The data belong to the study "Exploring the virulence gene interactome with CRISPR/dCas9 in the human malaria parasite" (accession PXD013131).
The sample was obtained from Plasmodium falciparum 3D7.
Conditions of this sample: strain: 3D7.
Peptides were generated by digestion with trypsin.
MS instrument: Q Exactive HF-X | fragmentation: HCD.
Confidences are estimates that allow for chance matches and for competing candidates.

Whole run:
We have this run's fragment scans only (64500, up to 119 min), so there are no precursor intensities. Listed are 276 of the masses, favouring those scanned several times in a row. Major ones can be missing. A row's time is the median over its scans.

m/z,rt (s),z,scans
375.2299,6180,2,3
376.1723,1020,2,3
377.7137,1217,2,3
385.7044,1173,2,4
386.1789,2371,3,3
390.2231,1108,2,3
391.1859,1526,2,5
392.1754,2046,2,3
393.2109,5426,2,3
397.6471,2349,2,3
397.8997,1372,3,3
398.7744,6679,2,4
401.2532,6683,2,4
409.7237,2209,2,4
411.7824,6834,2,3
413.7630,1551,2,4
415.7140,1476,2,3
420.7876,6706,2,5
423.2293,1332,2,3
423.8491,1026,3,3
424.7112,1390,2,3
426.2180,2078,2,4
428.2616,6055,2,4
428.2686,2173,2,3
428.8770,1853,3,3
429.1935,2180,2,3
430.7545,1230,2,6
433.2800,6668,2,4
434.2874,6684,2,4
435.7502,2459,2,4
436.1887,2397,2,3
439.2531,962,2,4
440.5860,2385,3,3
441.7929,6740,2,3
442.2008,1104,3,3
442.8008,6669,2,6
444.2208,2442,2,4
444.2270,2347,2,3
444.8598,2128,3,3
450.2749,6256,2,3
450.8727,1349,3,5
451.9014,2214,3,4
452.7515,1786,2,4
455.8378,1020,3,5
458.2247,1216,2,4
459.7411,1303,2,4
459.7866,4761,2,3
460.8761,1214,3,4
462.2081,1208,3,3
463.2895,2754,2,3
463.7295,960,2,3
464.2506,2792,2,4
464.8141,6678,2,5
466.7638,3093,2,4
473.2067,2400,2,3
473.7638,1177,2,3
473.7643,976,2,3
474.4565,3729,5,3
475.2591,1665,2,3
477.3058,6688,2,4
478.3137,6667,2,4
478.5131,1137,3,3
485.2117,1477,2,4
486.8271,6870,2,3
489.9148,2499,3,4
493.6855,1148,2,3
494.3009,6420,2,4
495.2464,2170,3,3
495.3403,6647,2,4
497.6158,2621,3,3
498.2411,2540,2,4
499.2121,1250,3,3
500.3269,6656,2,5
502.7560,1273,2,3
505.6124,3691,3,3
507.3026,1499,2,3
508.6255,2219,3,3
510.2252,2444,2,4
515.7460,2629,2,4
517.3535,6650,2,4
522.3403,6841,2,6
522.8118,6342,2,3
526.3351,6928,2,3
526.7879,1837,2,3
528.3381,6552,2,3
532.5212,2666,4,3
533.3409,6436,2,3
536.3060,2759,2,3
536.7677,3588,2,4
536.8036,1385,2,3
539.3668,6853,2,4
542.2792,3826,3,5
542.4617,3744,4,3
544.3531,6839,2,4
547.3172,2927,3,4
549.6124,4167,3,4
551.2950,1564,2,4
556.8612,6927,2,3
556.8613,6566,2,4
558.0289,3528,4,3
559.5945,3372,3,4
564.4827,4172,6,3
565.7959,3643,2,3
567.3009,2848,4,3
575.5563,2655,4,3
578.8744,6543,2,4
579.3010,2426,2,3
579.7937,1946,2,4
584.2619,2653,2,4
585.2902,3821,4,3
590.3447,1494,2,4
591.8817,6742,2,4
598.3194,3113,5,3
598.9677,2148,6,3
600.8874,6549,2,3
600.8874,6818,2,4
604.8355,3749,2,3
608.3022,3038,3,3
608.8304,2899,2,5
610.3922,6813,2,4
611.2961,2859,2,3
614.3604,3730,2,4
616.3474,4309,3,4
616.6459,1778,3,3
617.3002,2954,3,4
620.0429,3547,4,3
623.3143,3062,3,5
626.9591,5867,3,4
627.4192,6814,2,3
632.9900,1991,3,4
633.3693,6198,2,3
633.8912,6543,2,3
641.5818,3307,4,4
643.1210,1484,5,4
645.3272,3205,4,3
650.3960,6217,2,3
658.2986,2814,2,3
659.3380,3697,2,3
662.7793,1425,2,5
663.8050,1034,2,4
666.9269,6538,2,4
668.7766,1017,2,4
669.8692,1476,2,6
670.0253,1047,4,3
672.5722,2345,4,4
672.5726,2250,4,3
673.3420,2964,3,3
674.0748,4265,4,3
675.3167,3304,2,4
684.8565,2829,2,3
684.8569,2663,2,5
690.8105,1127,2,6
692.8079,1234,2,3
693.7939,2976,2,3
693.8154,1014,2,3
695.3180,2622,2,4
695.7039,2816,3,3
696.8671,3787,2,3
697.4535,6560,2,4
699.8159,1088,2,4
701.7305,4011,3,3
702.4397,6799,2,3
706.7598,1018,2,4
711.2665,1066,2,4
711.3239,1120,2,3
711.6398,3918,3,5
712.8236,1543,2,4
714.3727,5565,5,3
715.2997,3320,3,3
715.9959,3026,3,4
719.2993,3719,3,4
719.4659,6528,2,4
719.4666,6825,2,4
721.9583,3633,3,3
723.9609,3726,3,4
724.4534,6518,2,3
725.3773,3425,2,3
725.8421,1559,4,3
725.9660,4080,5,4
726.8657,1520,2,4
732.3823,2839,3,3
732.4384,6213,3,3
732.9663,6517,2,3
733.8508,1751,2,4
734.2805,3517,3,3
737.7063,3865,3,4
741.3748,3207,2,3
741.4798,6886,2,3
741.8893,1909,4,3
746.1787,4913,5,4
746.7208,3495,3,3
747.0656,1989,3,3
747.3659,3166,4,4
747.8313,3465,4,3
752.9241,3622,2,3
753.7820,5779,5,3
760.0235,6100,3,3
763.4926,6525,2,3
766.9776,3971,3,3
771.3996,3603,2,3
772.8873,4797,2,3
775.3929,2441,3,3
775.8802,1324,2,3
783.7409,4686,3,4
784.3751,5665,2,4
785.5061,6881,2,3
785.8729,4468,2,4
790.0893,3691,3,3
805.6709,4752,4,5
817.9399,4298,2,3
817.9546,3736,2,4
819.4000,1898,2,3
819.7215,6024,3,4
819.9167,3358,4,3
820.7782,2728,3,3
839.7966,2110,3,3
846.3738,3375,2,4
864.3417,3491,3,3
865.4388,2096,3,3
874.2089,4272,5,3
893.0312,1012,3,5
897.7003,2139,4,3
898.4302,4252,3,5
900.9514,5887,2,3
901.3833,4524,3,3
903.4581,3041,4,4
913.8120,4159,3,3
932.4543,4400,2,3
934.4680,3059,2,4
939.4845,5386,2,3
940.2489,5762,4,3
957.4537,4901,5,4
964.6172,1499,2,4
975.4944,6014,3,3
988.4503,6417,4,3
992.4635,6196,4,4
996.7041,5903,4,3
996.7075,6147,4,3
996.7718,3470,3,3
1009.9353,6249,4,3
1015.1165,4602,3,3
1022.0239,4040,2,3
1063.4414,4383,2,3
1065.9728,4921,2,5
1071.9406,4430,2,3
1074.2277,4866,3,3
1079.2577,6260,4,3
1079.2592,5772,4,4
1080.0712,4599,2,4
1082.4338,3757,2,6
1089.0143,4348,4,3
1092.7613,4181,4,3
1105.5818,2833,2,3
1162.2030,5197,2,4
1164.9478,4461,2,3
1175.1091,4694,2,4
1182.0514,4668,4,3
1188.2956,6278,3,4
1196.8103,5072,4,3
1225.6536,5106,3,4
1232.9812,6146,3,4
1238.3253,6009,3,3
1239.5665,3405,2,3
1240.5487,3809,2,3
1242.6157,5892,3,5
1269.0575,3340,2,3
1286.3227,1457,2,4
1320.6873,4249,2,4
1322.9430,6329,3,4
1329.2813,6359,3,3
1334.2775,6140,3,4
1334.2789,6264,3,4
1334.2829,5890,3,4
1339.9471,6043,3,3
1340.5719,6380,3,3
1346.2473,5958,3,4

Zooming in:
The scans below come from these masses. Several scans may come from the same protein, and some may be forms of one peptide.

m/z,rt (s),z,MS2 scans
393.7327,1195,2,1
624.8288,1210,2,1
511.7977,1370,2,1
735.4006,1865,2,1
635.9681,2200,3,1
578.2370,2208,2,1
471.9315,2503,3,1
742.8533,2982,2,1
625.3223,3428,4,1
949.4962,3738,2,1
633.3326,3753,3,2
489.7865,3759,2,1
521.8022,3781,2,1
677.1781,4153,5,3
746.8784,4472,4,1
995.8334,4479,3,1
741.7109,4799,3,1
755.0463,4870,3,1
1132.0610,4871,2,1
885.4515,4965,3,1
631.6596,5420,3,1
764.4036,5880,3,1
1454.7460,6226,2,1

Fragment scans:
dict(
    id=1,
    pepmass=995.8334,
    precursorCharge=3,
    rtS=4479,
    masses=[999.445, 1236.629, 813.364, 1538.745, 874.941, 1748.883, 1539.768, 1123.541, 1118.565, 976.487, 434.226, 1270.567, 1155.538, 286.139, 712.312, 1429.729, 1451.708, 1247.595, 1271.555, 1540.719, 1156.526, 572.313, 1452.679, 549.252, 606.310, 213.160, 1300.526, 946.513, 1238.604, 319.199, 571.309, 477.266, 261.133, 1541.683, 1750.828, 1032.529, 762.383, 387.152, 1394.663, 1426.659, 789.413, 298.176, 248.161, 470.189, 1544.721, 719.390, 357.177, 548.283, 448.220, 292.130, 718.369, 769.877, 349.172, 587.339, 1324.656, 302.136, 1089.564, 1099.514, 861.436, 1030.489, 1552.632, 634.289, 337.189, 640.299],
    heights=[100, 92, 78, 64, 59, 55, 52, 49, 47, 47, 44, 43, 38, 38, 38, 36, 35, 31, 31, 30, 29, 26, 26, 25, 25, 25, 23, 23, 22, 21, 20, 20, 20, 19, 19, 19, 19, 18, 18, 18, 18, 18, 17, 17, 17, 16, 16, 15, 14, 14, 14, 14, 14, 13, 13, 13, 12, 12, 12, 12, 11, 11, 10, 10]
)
Top candidate: VGYQADKVDFIPISGFEGDNLIEKSDK picked at isotope +1
Confidence: 99%
Fragment assignments:
* 292.130 = YQ internal
* 298.176 = PIS internal
* 349.172 = y3
* 448.220 = b4
* 477.266 = y4
* 606.310 = y5
* 634.289 = b6
* 719.390 = y6
* 762.383 = b7
* 769.877 = y14++
* 861.436 = b8
* 874.941 = y16++
* 946.513 = y8
* 976.487 = b9
* 1118.565 = y10
* 1123.541 = b10
* 1236.629 = b11
* 1247.595 = y11
* 1324.656 = y24-NH3++
* 1394.663 = y12
* 1429.729 = b13-NH3
* 1451.708 = y13
* 1538.745 = y14
* 1748.883 = y16

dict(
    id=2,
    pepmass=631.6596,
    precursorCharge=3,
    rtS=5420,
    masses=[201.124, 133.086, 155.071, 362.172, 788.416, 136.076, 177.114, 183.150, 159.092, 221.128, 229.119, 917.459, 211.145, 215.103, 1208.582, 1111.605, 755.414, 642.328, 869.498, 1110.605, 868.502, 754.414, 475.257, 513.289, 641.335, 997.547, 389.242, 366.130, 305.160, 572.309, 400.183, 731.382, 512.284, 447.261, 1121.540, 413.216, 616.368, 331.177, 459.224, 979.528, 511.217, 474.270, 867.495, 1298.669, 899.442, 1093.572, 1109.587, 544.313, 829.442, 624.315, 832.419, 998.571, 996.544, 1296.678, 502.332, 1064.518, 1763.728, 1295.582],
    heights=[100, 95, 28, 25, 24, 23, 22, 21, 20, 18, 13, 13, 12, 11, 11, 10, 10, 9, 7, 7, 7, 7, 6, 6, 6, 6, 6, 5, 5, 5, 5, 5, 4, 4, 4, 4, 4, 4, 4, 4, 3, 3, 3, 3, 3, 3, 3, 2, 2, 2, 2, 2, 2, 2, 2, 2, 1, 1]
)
Top candidate: VDFIPISGFEGDNLIEK
Confidence: 99%
Fragment assignments:
* 215.103 = b2
* 362.172 = b3
* 389.242 = y3
* 400.183 = GDNL internal
* 447.261 = a4
* 475.257 = b4
* 544.313 = a5
* 572.309 = b5
* 616.368 = y5
* 754.414 = b7-H2O
* 788.416 = y7
* 829.442 = b8
* 899.442 = y8-H2O
* 917.459 = y8
* 1064.518 = y9
* 1121.540 = y10
* 1208.582 = y11

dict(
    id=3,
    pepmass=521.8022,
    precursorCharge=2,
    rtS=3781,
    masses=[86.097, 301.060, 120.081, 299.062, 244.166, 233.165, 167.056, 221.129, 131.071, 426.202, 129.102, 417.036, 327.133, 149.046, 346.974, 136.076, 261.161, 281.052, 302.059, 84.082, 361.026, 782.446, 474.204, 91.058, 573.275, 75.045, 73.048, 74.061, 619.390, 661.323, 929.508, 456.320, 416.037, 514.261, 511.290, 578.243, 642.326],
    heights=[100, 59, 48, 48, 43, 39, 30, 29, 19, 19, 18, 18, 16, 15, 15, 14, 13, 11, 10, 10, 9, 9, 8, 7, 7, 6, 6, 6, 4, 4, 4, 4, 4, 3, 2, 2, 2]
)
Top candidate: IFYYVIPK
Confidence: 99%
Fragment assignments:
* 84.082 = Imm-K-NH3
* 86.097 = Imm-L/I
* 120.081 = Imm-F
* 129.102 = y1-H2O
* 136.076 = Imm-Y
* 233.165 = a2
* 244.166 = y2
* 261.161 = b2
* 327.133 = YY internal
* 426.202 = YYV internal
* 456.320 = y4
* 474.204 = FYY internal
* 573.275 = FYYV internal
* 619.390 = y5
* 782.446 = y6
* 929.508 = y7

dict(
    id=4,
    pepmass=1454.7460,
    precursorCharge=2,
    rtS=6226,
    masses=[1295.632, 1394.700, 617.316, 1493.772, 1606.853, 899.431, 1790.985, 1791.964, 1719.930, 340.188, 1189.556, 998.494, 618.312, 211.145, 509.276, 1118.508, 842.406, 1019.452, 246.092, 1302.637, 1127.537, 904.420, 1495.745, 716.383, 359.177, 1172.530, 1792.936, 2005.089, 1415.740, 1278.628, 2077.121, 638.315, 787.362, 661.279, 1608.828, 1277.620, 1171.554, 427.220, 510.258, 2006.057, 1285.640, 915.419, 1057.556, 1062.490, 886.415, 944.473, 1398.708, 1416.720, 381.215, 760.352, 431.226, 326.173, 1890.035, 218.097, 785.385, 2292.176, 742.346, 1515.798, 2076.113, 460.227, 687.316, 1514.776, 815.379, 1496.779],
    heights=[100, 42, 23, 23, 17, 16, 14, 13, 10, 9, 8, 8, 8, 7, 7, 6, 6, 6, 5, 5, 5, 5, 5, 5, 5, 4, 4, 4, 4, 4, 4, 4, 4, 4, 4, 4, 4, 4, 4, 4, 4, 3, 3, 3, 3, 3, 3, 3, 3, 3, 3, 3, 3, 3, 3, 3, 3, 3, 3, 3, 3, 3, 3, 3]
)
Top candidate: NMITGTSQADVALLVVPAEVGGFEGAFSK
Confidence: 99%
Fragment assignments:
* 218.097 = a2
* 246.092 = b2
* 359.177 = b3
* 381.215 = y3
* 460.227 = b4
* 509.276 = y5
* 638.315 = y6
* 687.316 = b7-H2O
* 785.385 = y7
* 815.379 = b8-H2O
* 842.406 = y8
* 886.415 = b9-H2O
* 899.431 = y9
* 904.420 = b9
* 998.494 = y10
* 1019.452 = b10
* 1118.508 = b11
* 1127.537 = y11
* 1171.554 = b12-H2O
* 1172.530 = b12-NH3
* 1189.556 = b12
* 1277.620 = y13-H2O
* 1278.628 = y13-H2O 13C
* 1295.632 = y13
* 1302.637 = b13
* 1394.700 = y14
* 1398.708 = b14-NH3
* 1415.740 = b14
* 1493.772 = y15
* 1496.779 = b15-H2O
* 1514.776 = b15
* 1606.853 = y16
* 1719.930 = y17
* 1790.985 = y18
* 1890.035 = y19
* 2005.089 = y20
* 2076.113 = y21
* 2077.121 = y21 13C

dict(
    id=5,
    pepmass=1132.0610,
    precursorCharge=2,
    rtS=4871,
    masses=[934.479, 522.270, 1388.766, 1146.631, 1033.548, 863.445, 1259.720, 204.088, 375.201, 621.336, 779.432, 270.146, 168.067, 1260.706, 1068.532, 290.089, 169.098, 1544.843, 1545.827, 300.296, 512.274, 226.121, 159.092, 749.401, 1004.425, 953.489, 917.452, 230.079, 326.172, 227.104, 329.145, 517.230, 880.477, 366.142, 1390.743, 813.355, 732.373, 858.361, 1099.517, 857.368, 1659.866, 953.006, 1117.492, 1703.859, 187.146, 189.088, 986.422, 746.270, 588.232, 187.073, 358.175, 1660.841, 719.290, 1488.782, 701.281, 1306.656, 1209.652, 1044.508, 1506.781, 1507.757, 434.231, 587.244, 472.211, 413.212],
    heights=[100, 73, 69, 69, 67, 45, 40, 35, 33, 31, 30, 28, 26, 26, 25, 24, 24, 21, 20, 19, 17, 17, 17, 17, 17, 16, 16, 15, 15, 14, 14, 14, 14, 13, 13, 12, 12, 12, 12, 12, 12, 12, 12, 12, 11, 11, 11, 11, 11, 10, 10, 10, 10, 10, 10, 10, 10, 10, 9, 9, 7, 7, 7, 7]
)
Top candidate: TSVNDSDGVEILVANQVFNNK
Confidence: 99%
Fragment assignments:
* 189.088 = b2
* 230.079 = ND internal
* 270.146 = b3-H2O
* 329.145 = VND internal
* 358.175 = y3-NH3
* 375.201 = y3
* 517.230 = b5
* 522.270 = y4
* 587.244 = b6-NH3
* 621.336 = y5
* 701.281 = b7-H2O
* 719.290 = b7
* 732.373 = y6-NH3
* 749.401 = y6
* 857.368 = b9-H2O
* 858.361 = b9-NH3
* 863.445 = y7
* 917.452 = y8-NH3
* 934.479 = y8
* 986.422 = b10-H2O
* 1004.425 = b10
* 1033.548 = y9
* 1117.492 = b11
* 1146.631 = y10
* 1259.720 = y11
* 1388.766 = y12
* 1544.843 = y14
* 1659.866 = y15

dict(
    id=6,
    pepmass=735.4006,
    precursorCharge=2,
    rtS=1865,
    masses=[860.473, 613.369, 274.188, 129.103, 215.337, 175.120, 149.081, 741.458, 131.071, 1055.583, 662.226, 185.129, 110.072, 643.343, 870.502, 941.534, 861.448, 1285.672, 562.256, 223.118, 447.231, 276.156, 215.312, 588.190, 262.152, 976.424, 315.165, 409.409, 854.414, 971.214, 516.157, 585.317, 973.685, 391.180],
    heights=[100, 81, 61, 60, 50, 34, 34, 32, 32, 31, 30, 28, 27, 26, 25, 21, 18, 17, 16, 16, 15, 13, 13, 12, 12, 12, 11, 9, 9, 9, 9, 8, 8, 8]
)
Top candidate: IATENAEKPIEVR
Confidence: 99%
Fragment assignments:
* 175.120 = y1
* 185.129 = b2
* 274.188 = y2
* 613.369 = y5
* 643.343 = y11++
* 741.458 = y6
* 870.502 = y7
* 941.534 = y8
* 1055.583 = y9
* 1285.672 = y11

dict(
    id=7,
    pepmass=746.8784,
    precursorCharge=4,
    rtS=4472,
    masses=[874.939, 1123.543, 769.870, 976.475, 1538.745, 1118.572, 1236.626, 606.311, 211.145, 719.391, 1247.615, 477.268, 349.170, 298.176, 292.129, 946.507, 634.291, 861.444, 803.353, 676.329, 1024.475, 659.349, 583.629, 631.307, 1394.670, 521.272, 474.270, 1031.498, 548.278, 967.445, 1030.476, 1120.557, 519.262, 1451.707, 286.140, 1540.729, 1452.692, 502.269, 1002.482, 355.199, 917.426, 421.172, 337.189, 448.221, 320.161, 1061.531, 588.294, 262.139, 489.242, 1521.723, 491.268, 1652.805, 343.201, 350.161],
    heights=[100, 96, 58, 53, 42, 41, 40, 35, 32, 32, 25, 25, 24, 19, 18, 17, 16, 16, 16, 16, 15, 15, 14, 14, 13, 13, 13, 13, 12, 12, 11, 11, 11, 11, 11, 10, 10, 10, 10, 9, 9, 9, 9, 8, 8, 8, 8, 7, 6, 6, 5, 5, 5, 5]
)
Top candidate: VGYQADKVDFIPISGFEGDNLIEKSDK
Confidence: 99%
Fragment assignments:
* 211.145 = IP internal
* 262.139 = y2
* 292.129 = YQ internal
* 298.176 = PIS internal
* 320.161 = b3
* 349.170 = y3
* 355.199 = PISG internal
* 421.172 = SGFE internal
* 448.221 = b4
* 477.268 = y4
* 502.269 = PISGF internal
* 519.262 = b5
* 583.629 = y16+++
* 588.294 = y5-H2O
* 606.311 = y5
* 631.307 = PISGFE internal
* 634.291 = b6
* 719.391 = y6
* 769.870 = y14++
* 861.444 = b8
* 874.939 = y16++
* 946.507 = y8
* 976.475 = b9
* 1118.572 = y10
* 1123.543 = b10
* 1236.626 = b11
* 1247.615 = y11
* 1394.670 = y12
* 1451.707 = y13
* 1521.723 = y14-NH3
* 1538.745 = y14

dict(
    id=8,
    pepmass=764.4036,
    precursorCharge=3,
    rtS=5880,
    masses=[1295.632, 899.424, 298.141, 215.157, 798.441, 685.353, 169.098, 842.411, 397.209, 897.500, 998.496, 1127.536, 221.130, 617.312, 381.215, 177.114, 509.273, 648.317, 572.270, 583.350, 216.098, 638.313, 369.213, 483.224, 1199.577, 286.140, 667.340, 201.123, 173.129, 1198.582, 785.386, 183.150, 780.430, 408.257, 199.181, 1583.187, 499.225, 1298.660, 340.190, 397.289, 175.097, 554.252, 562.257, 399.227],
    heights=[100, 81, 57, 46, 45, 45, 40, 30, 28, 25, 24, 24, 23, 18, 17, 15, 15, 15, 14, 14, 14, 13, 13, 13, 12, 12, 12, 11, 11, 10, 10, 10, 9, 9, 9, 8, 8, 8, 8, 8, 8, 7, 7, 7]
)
Against scan 4, this peptide measures about 617.29 Da lighter. Recurring here: scan 4's y5, y6, y7, y8, y9, y10, y11 and y13. Shifted by that mass: scan 4's b12 to 572.270 (b6 here), b13 to 685.353 (b7 here), b14 to 798.441 (b8 here), b15 to 897.500 (b9 here).
Top candidate: SQADVALLVVPAEVGGFEGAFSK
Confidence: 99%
Fragment assignments:
* 169.098 = PA internal
* 216.098 = b2
* 286.140 = ADV internal
* 298.141 = PAE internal
* 381.215 = y3
* 397.209 = VPAE internal
* 399.227 = DVAL internal
* 483.224 = b5-H2O
* 509.273 = y5
* 554.252 = b6-H2O
* 572.270 = b6
* 638.313 = y6
* 648.317 = y13++
* 667.340 = b7-H2O
* 685.353 = b7
* 780.430 = b8-H2O
* 785.386 = y7
* 798.441 = b8
* 842.411 = y8
* 897.500 = b9
* 899.424 = y9
* 998.496 = y10
* 1127.536 = y11
* 1198.582 = y12
* 1199.577 = y12 13C
* 1295.632 = y13

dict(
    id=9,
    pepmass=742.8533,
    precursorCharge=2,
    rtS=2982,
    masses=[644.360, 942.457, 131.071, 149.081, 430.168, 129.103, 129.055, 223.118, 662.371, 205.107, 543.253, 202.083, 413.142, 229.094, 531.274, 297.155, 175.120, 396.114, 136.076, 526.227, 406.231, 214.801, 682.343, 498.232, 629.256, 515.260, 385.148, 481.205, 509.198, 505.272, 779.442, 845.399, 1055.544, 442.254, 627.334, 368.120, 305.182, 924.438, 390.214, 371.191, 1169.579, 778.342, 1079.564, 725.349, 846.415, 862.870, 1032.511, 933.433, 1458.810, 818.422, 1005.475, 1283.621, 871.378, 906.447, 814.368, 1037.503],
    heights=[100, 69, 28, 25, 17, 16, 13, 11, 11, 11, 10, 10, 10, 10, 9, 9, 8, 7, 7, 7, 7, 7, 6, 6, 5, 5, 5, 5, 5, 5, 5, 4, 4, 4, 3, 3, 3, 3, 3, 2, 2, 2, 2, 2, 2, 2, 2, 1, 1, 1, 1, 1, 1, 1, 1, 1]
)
Top candidate: SNNNIPYFETSAK
Confidence: 99%
Fragment assignments:
* 129.103 = y1-H2O
* 136.076 = Imm-Y
* 202.083 = b2
* 305.182 = y3
* 406.231 = y4
* 413.142 = b4-NH3
* 430.168 = b4
* 515.260 = a5
* 526.227 = b5-NH3
* 543.253 = b5
* 682.343 = y6
* 845.399 = y7
* 924.438 = y8-H2O
* 942.457 = y8
* 1055.544 = y9
* 1169.579 = y10
* 1283.621 = y11

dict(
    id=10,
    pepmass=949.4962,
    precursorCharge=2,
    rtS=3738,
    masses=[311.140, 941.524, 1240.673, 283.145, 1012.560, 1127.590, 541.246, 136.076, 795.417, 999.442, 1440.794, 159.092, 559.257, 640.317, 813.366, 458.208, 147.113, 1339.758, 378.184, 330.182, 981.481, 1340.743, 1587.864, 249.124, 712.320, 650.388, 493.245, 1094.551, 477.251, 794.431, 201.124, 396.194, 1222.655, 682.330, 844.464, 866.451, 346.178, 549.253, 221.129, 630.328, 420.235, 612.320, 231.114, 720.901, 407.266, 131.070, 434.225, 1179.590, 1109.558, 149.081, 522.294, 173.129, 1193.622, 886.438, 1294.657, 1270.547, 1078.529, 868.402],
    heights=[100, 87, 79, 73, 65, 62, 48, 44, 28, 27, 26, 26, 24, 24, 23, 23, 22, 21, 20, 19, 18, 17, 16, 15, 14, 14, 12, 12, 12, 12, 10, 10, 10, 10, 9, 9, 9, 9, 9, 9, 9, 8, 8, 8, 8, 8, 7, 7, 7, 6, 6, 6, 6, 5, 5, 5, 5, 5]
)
Top candidate: YFFTVIDAPGHKDFIK
Confidence: 99%
Fragment assignments:
* 136.076 = Imm-Y
* 147.113 = y1
* 173.129 = TV-CO internal
* 201.124 = TV internal
* 221.129 = FT-CO internal
* 231.114 = FT-H2O internal
* 249.124 = FT internal
* 283.145 = a2
* 311.140 = b2
* 378.184 = FFT-H2O internal
* 396.194 = FFT internal
* 407.266 = y3
* 420.235 = PGHK internal
* 458.208 = b3
* 522.294 = y4
* 541.246 = b4-H2O
* 559.257 = b4
* 640.317 = b5-H2O
* 650.388 = y5
* 682.330 = PGHKDF internal
* 720.901 = y13++
* 794.431 = y14++
* 844.464 = y7
* 886.438 = b7
* 941.524 = y8
* 1012.560 = y9
* 1127.590 = y10
* 1222.655 = y11-H2O
* 1240.673 = y11
* 1440.794 = y13
* 1587.864 = y14

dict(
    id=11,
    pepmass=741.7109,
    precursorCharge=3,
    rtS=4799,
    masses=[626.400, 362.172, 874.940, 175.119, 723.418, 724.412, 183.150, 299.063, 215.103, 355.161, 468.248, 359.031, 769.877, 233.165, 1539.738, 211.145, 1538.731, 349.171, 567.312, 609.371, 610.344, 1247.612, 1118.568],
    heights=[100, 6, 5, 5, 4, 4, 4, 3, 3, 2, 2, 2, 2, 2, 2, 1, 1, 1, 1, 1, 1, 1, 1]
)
Compared with scan 2, this peptide measures about 330.15 Da heavier. Recurring here: scan 2's b2 and b3. Moved by the same mass: scan 2's y7 to 1118.568 (y10 here), y8 to 1247.612 (y11 here), y11 to 1538.731 (y14 here).
Top candidate: VDFIPISGFEGDNLIEKSDK
Confidence: 90%
Fragment assignments:
* 215.103 = b2
* 349.171 = y3
* 362.172 = b3
* 769.877 = y14++
* 874.940 = y16++
* 1118.568 = y10
* 1247.612 = y11
* 1538.731 = y14
* 1539.738 = y14 13C

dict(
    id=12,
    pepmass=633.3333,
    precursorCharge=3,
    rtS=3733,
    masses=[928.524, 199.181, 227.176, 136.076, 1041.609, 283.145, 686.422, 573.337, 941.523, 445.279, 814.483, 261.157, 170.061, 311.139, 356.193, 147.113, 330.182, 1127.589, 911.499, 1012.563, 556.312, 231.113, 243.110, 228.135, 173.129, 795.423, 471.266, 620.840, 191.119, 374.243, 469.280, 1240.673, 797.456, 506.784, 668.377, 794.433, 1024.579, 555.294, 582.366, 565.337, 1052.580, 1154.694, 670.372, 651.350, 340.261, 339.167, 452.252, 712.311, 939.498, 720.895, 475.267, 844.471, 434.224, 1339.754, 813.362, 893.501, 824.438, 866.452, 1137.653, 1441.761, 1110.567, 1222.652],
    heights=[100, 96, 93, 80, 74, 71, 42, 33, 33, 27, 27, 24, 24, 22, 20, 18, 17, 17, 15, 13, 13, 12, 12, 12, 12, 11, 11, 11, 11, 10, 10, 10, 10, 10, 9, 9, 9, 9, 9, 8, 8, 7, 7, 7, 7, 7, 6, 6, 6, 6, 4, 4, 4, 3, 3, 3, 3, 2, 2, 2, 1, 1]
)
The same neutral mass as scan 10, in a different charge state and at about the same time. Recurring here: that scan's y1, y7, y8, y9, y10, y11, y13++ and y14++.
Top candidate: YFFTVIDAPGHKDFIK
Confidence: 99%
Fragment assignments:
* 136.076 = Imm-Y
* 147.113 = y1
* 283.145 = a2
* 311.139 = b2
* 471.266 = y8++
* 506.784 = y9++
* 555.294 = y10-H2O++
* 620.840 = y11++
* 670.372 = y12++
* 720.895 = y13++
* 794.433 = y14++
* 844.471 = y7
* 941.523 = y8
* 1012.563 = y9
* 1110.567 = y10-NH3
* 1127.589 = y10
* 1222.652 = y11-H2O
* 1240.673 = y11

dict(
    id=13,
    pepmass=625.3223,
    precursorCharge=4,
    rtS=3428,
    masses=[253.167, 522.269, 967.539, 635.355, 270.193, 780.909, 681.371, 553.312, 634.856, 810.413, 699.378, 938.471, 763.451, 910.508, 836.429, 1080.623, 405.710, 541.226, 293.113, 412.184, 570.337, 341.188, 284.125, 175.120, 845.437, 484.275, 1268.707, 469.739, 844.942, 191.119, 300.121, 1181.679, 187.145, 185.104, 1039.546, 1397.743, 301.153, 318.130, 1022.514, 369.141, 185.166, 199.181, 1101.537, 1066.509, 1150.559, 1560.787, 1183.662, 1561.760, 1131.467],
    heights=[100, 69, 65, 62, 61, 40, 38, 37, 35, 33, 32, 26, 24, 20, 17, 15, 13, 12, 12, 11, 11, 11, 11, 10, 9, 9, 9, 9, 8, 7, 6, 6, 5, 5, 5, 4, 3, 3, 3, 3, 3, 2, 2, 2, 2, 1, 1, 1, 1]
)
Top candidate: unassigned

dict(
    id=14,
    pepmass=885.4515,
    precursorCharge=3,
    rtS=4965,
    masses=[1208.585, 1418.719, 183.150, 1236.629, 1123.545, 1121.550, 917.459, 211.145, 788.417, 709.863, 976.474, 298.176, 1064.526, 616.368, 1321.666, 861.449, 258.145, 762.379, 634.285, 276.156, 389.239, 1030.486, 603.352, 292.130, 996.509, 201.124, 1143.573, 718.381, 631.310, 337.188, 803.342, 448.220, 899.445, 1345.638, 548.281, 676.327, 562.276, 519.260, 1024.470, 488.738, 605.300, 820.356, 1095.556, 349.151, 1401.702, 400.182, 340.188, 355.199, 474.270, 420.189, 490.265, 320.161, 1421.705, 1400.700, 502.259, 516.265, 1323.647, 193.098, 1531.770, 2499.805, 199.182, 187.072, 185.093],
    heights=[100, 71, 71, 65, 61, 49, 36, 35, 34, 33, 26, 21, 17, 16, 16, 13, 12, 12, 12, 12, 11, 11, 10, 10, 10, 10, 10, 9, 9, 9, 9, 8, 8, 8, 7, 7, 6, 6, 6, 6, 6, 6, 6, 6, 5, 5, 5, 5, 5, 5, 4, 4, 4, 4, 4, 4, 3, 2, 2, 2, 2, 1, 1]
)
Relative to scan 7, this peptide measures about 330.15 Da lighter. The peaks in common include that scan's b3, b4, b5, b6, b8, b9, b10 and b11. Moved by the same mass: that scan's y5 to 276.156 (y2 here), y6 to 389.239 (y3 here), y8 to 616.368 (y5 here), y10 to 788.417 (y7 here), y11 to 917.459 (y8 here).
Top candidate: VGYQADKVDFIPISGFEGDNLIEK
Confidence: 99%
Fragment assignments:
* 183.150 = IP-CO internal
* 187.072 = AD internal
* 201.124 = IS internal
* 211.145 = IP internal
* 258.145 = y2-H2O
* 276.156 = y2
* 292.130 = YQ internal
* 298.176 = PIS internal
* 320.161 = b3
* 349.151 = GYQ internal
* 355.199 = PISG internal
* 389.239 = y3
* 400.182 = GDNL internal
* 420.189 = GYQA internal
* 448.220 = b4
* 488.738 = b9++
* 490.265 = KVDF internal
* 519.260 = b5
* 562.276 = b10++
* 616.368 = y5
* 631.310 = PISGFE internal
* 634.285 = b6
* 709.863 = y13++
* 762.379 = b7
* 788.417 = y7
* 861.449 = b8
* 899.445 = y8-H2O
* 917.459 = y8
* 976.474 = b9
* 1064.526 = y9
* 1095.556 = y20-NH3++
* 1121.550 = y10
* 1123.545 = b10
* 1208.585 = y11
* 1236.629 = b11
* 1321.666 = y12
* 1400.700 = y13-H2O
* 1401.702 = y13-NH3
* 1418.719 = y13

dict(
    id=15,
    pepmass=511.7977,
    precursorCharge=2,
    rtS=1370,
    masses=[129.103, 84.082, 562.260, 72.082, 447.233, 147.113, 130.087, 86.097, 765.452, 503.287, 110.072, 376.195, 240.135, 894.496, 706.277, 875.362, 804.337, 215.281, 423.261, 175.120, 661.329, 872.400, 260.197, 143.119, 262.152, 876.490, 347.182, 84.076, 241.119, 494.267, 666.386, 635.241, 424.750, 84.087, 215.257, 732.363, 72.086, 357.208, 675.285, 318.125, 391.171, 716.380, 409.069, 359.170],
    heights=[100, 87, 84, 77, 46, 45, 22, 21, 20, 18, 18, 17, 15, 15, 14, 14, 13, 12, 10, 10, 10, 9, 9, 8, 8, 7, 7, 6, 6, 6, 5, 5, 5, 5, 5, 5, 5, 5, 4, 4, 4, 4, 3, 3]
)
Top candidate: KEVKDYLK
Confidence: 99%
Fragment assignments:
* 72.082 = Imm-V
* 84.082 = Imm-K-NH3
* 86.097 = Imm-L/I
* 129.103 = y1-H2O
* 130.087 = y1-NH3
* 147.113 = y1
* 240.135 = b2-H2O
* 241.119 = b2-NH3
* 260.197 = y2
* 423.261 = y3
* 503.287 = precursor-NH3++
* 666.386 = y5
* 765.452 = y6
* 876.490 = b7
* 894.496 = y7

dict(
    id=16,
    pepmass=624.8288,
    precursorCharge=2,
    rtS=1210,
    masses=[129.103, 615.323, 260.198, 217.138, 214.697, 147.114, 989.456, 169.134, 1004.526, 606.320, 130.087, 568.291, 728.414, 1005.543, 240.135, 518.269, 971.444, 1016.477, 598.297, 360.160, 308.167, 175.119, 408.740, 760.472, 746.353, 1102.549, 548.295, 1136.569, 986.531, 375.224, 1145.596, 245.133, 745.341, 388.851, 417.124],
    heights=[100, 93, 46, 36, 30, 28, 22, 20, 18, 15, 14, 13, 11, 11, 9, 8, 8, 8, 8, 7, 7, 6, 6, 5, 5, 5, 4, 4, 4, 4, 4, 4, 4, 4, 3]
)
Top candidate: IMDEKEKDIK
Confidence: 99%
Fragment assignments:
* 129.103 = y1-H2O
* 130.087 = y1-NH3
* 147.114 = y1
* 217.138 = a2
* 245.133 = b2
* 260.198 = y2
* 360.160 = b3
* 375.224 = y3
* 568.291 = y9++
* 971.444 = b8-H2O
* 986.531 = y8-H2O
* 989.456 = b8
* 1004.526 = y8
* 1102.549 = b9

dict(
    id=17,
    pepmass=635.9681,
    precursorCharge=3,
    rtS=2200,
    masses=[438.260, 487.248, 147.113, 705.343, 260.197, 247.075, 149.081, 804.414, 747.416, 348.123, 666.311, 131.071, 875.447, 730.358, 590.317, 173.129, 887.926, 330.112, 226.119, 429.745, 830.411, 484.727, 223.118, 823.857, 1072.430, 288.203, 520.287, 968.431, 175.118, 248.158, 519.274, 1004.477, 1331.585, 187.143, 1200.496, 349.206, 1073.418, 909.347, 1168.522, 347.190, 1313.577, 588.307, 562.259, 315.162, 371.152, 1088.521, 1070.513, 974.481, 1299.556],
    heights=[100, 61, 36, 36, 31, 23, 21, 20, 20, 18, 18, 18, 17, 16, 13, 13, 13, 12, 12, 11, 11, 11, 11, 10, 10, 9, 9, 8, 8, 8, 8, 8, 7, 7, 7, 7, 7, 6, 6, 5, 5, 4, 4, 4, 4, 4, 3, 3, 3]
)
Top candidate: MDTVKYSEDRYEEIK
Confidence: 99%
Fragment assignments:
* 147.113 = y1
* 247.075 = b2
* 260.197 = y2
* 330.112 = b3-H2O
* 348.123 = b3
* 666.311 = y10++
* 730.358 = y11++
* 823.857 = b13++
* 830.411 = y13++
* 887.926 = y14++

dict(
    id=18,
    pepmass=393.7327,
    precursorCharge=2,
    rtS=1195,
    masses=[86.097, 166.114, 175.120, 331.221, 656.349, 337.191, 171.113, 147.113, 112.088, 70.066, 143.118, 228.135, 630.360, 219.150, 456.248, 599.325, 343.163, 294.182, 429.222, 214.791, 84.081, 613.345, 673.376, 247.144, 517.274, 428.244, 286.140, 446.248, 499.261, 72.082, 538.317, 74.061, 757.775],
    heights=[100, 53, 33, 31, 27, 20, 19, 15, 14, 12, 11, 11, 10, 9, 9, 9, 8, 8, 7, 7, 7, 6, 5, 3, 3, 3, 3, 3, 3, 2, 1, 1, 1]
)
Top candidate: LGGIDRR
Confidence: 99%
Fragment assignments:
* 86.097 = Imm-L/I
* 112.088 = Imm-R-NH3
* 143.118 = a2
* 171.113 = b2
* 175.120 = y1
* 228.135 = b3
* 286.140 = GID internal
* 331.221 = y2
* 337.191 = y6++
* 343.163 = GGID internal
* 429.222 = y3-NH3
* 446.248 = y3
* 456.248 = b5
* 599.325 = y5-NH3
* 656.349 = y6-NH3
* 673.376 = y6

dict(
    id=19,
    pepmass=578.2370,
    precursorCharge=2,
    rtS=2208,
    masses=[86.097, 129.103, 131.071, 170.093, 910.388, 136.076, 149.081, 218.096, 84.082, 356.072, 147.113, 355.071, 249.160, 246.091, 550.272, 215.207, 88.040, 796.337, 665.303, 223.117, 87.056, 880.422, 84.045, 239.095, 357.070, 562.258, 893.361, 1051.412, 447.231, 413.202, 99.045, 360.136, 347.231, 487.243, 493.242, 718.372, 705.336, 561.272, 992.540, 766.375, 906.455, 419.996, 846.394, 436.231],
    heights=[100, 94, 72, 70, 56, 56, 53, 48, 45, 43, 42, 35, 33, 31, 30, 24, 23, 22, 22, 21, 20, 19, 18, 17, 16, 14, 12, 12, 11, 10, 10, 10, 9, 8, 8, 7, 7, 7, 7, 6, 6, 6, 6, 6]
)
Top candidate: NMNMDNFNR
Confidence: 99%
Fragment assignments:
* 87.056 = a1
* 88.040 = Imm-D
* 218.096 = a2
* 246.091 = b2
* 360.136 = b3
* 436.231 = y3
* 550.272 = y4
* 665.303 = y5
* 796.337 = y6
* 893.361 = y7-NH3
* 910.388 = y7

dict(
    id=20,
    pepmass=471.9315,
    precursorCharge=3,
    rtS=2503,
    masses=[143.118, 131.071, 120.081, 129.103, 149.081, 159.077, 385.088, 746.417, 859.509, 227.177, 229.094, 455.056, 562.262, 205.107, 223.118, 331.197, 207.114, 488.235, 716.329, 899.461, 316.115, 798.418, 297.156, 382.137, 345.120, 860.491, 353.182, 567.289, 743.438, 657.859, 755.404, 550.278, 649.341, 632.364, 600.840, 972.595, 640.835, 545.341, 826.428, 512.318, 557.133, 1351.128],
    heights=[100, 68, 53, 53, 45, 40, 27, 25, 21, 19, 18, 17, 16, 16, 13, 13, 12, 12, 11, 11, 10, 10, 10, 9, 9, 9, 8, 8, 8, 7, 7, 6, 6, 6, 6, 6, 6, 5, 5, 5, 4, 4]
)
Top candidate: VNNNLLNSIEKR
Confidence: 90%
Fragment assignments:
* 545.341 = y4
* 600.840 = y10++
* 632.364 = y5
* 649.341 = y11-NH3++
* 657.859 = y11++
* 746.417 = y6
* 859.509 = y7
* 972.595 = y8

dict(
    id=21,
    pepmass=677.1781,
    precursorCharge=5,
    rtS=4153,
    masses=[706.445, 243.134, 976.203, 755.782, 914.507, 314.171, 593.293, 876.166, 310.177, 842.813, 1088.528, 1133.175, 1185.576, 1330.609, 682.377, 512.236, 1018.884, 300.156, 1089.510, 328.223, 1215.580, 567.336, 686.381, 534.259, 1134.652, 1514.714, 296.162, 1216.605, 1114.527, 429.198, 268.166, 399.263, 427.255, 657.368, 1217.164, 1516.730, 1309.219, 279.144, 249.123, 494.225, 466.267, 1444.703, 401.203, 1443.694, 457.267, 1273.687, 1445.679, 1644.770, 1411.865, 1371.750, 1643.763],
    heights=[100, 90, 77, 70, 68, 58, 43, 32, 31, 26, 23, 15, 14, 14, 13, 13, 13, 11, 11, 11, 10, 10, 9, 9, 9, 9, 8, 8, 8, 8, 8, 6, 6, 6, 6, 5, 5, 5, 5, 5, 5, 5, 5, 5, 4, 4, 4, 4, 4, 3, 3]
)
Top candidate: TLIEALDTMEPPKRPYDKPLRIPLQGVYK
Confidence: 90%
Fragment assignments:
* 296.162 = IEA-H2O internal
* 300.156 = ALD internal
* 310.177 = y2
* 314.171 = IEA internal
* 328.223 = b3
* 401.203 = ALDT internal
* 427.255 = LIEA internal
* 429.198 = EALD internal
* 457.267 = b4
* 466.267 = y4
* 706.445 = y12++
* 755.782 = y19+++
* 876.166 = y22+++
* 914.507 = y23+++
* 1018.884 = y26+++
* 1133.175 = y19++
* 1411.865 = y12

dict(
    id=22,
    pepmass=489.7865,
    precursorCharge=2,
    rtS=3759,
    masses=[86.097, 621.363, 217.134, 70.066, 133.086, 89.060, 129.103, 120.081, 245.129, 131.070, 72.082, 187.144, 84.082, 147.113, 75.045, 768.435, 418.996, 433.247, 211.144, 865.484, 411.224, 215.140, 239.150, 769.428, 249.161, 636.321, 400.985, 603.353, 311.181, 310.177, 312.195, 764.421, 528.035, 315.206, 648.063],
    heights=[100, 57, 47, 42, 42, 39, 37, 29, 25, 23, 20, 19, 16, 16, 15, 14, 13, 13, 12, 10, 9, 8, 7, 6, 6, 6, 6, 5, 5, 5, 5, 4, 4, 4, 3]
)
Top candidate: IPFPLTYK
Confidence: 99%
Fragment assignments:
* 70.066 = Imm-P
* 84.082 = Imm-K-NH3
* 86.097 = Imm-L/I
* 120.081 = Imm-F
* 129.103 = y1-H2O
* 147.113 = y1
* 187.144 = LT-CO internal
* 211.144 = b2
* 215.140 = LT internal
* 217.134 = PF-CO internal
* 245.129 = PF internal
* 310.177 = y2
* 311.181 = y5++
* 312.195 = PLT internal
* 411.224 = y3
* 433.247 = y7++
* 603.353 = y5-H2O
* 621.363 = y5
* 768.435 = y6
* 865.484 = y7

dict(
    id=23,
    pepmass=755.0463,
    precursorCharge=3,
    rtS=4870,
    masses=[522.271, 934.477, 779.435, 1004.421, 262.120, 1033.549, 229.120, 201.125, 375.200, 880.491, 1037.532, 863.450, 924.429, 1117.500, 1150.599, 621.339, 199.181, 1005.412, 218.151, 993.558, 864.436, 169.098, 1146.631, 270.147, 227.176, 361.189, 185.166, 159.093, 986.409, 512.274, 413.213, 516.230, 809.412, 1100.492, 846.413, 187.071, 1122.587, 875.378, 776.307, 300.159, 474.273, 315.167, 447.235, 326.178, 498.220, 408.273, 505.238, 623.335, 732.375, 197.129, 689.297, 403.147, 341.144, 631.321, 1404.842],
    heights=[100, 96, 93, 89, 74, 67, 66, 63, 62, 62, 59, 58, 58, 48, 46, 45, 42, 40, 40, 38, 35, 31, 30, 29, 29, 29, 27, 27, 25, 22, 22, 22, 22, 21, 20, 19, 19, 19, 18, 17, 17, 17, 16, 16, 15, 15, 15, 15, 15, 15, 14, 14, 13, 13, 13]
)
The same neutral mass as scan 5, in a different charge state and at about the same time. Recurring here: scan 5's b10, b11, y3, y4, y5, y8, y9 and y10.
Top candidate: TSVNDSDGVEILVANQVFNNK
Confidence: 99%
Fragment assignments:
* 270.147 = b3-H2O
* 361.189 = VFN internal
* 375.200 = y3
* 413.213 = VANQ internal
* 505.238 = y4-NH3
* 522.271 = y4
* 621.339 = y5
* 732.375 = y6-NH3
* 776.307 = b8
* 846.413 = y7-NH3
* 875.378 = b9
* 934.477 = y8
* 986.409 = b10-H2O
* 1004.421 = b10
* 1033.549 = y9
* 1117.500 = b11
* 1146.631 = y10

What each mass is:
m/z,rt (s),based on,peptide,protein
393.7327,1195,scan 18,LGGIDRR,Elongation factor 1-alpha (Q8I0P6)
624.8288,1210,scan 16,IMDEKEKDIK,1-CysPxn
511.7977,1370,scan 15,KEVKDYLK,Elongation factor 1-alpha (Q8I0P6)
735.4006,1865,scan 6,IATENAEKPIEVR,"CUGBP Elav-like family member 2, putative (Q8ILZ7)"
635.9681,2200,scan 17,MDTVKYSEDRYEEIK,Elongation factor 1-alpha (Q8I0P6)
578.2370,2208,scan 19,NMNMDNFNR,"CUGBP Elav-like family member 2, putative (Q8ILZ7)"
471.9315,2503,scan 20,VNNNLLNSIEKR,"Alkaline phosphatase, putative (Q8I328)"
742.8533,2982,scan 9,SNNNIPYFETSAK,Ras-related protein RAB7 (C0H516)
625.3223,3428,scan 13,unlabelled,-
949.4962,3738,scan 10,YFFTVIDAPGHKDFIK,Elongation factor 1-alpha (Q8I0P6)
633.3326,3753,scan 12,YFFTVIDAPGHKDFIK,Elongation factor 1-alpha (Q8I0P6)
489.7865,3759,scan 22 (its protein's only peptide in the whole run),IPFPLTYK,ER membrane protein complex subunit 3 (Q8IDA3) (rests on one peptide)
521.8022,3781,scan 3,IFYYVIPK,"Nucleolar preribosomal GTPase, putative (Q8I3H9)"
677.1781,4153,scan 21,TLIEALDTMEPPKRPYDKPLRIPLQGVYK,Elongation factor 1-alpha (Q8I0P6)
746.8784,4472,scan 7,VGYQADKVDFIPISGFEGDNLIEKSDK,Elongation factor 1-alpha (Q8I0P6)
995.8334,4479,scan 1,VGYQADKVDFIPISGFEGDNLIEKSDK picked at isotope +1,Elongation factor 1-alpha (Q8I0P6)
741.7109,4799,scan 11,VDFIPISGFEGDNLIEKSDK,Elongation factor 1-alpha (Q8I0P6)
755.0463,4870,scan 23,TSVNDSDGVEILVANQVFNNK,"Alkaline phosphatase, putative (Q8I328)"
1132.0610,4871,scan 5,TSVNDSDGVEILVANQVFNNK,"Alkaline phosphatase, putative (Q8I328)"
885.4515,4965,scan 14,VGYQADKVDFIPISGFEGDNLIEK,Elongation factor 1-alpha (Q8I0P6)
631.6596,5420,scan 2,VDFIPISGFEGDNLIEK,Elongation factor 1-alpha (Q8I0P6)
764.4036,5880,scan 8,SQADVALLVVPAEVGGFEGAFSK,Elongation factor 1-alpha (Q8I0P6)
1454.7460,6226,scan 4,NMITGTSQADVALLVVPAEVGGFEGAFSK,Elongation factor 1-alpha (Q8I0P6)

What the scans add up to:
- Scans 1, 2, 4, 7, 8, 10, 11, 12, 14, 15, 17, 18 and 21: 11 peptides of Elongation factor 1-alpha (PF3D7_1357000, Q8I0P6). These scans cover residues 31-37, 85-129, 155-177, 179-205 and 213-241 of its 443 residues.
- Scans 5, 20 and 23: 2 peptides of Alkaline phosphatase, putative (PF3D7_0912400, Q8I328). These scans cover residues 45-56 and 357-377 of its 446 residues.
- Scans 6 and 19: 2 peptides of CUGBP Elav-like family member 2, putative (PF3D7_1409800, Q8ILZ7). These scans cover residues 216-228 and 291-299 of its 514 residues.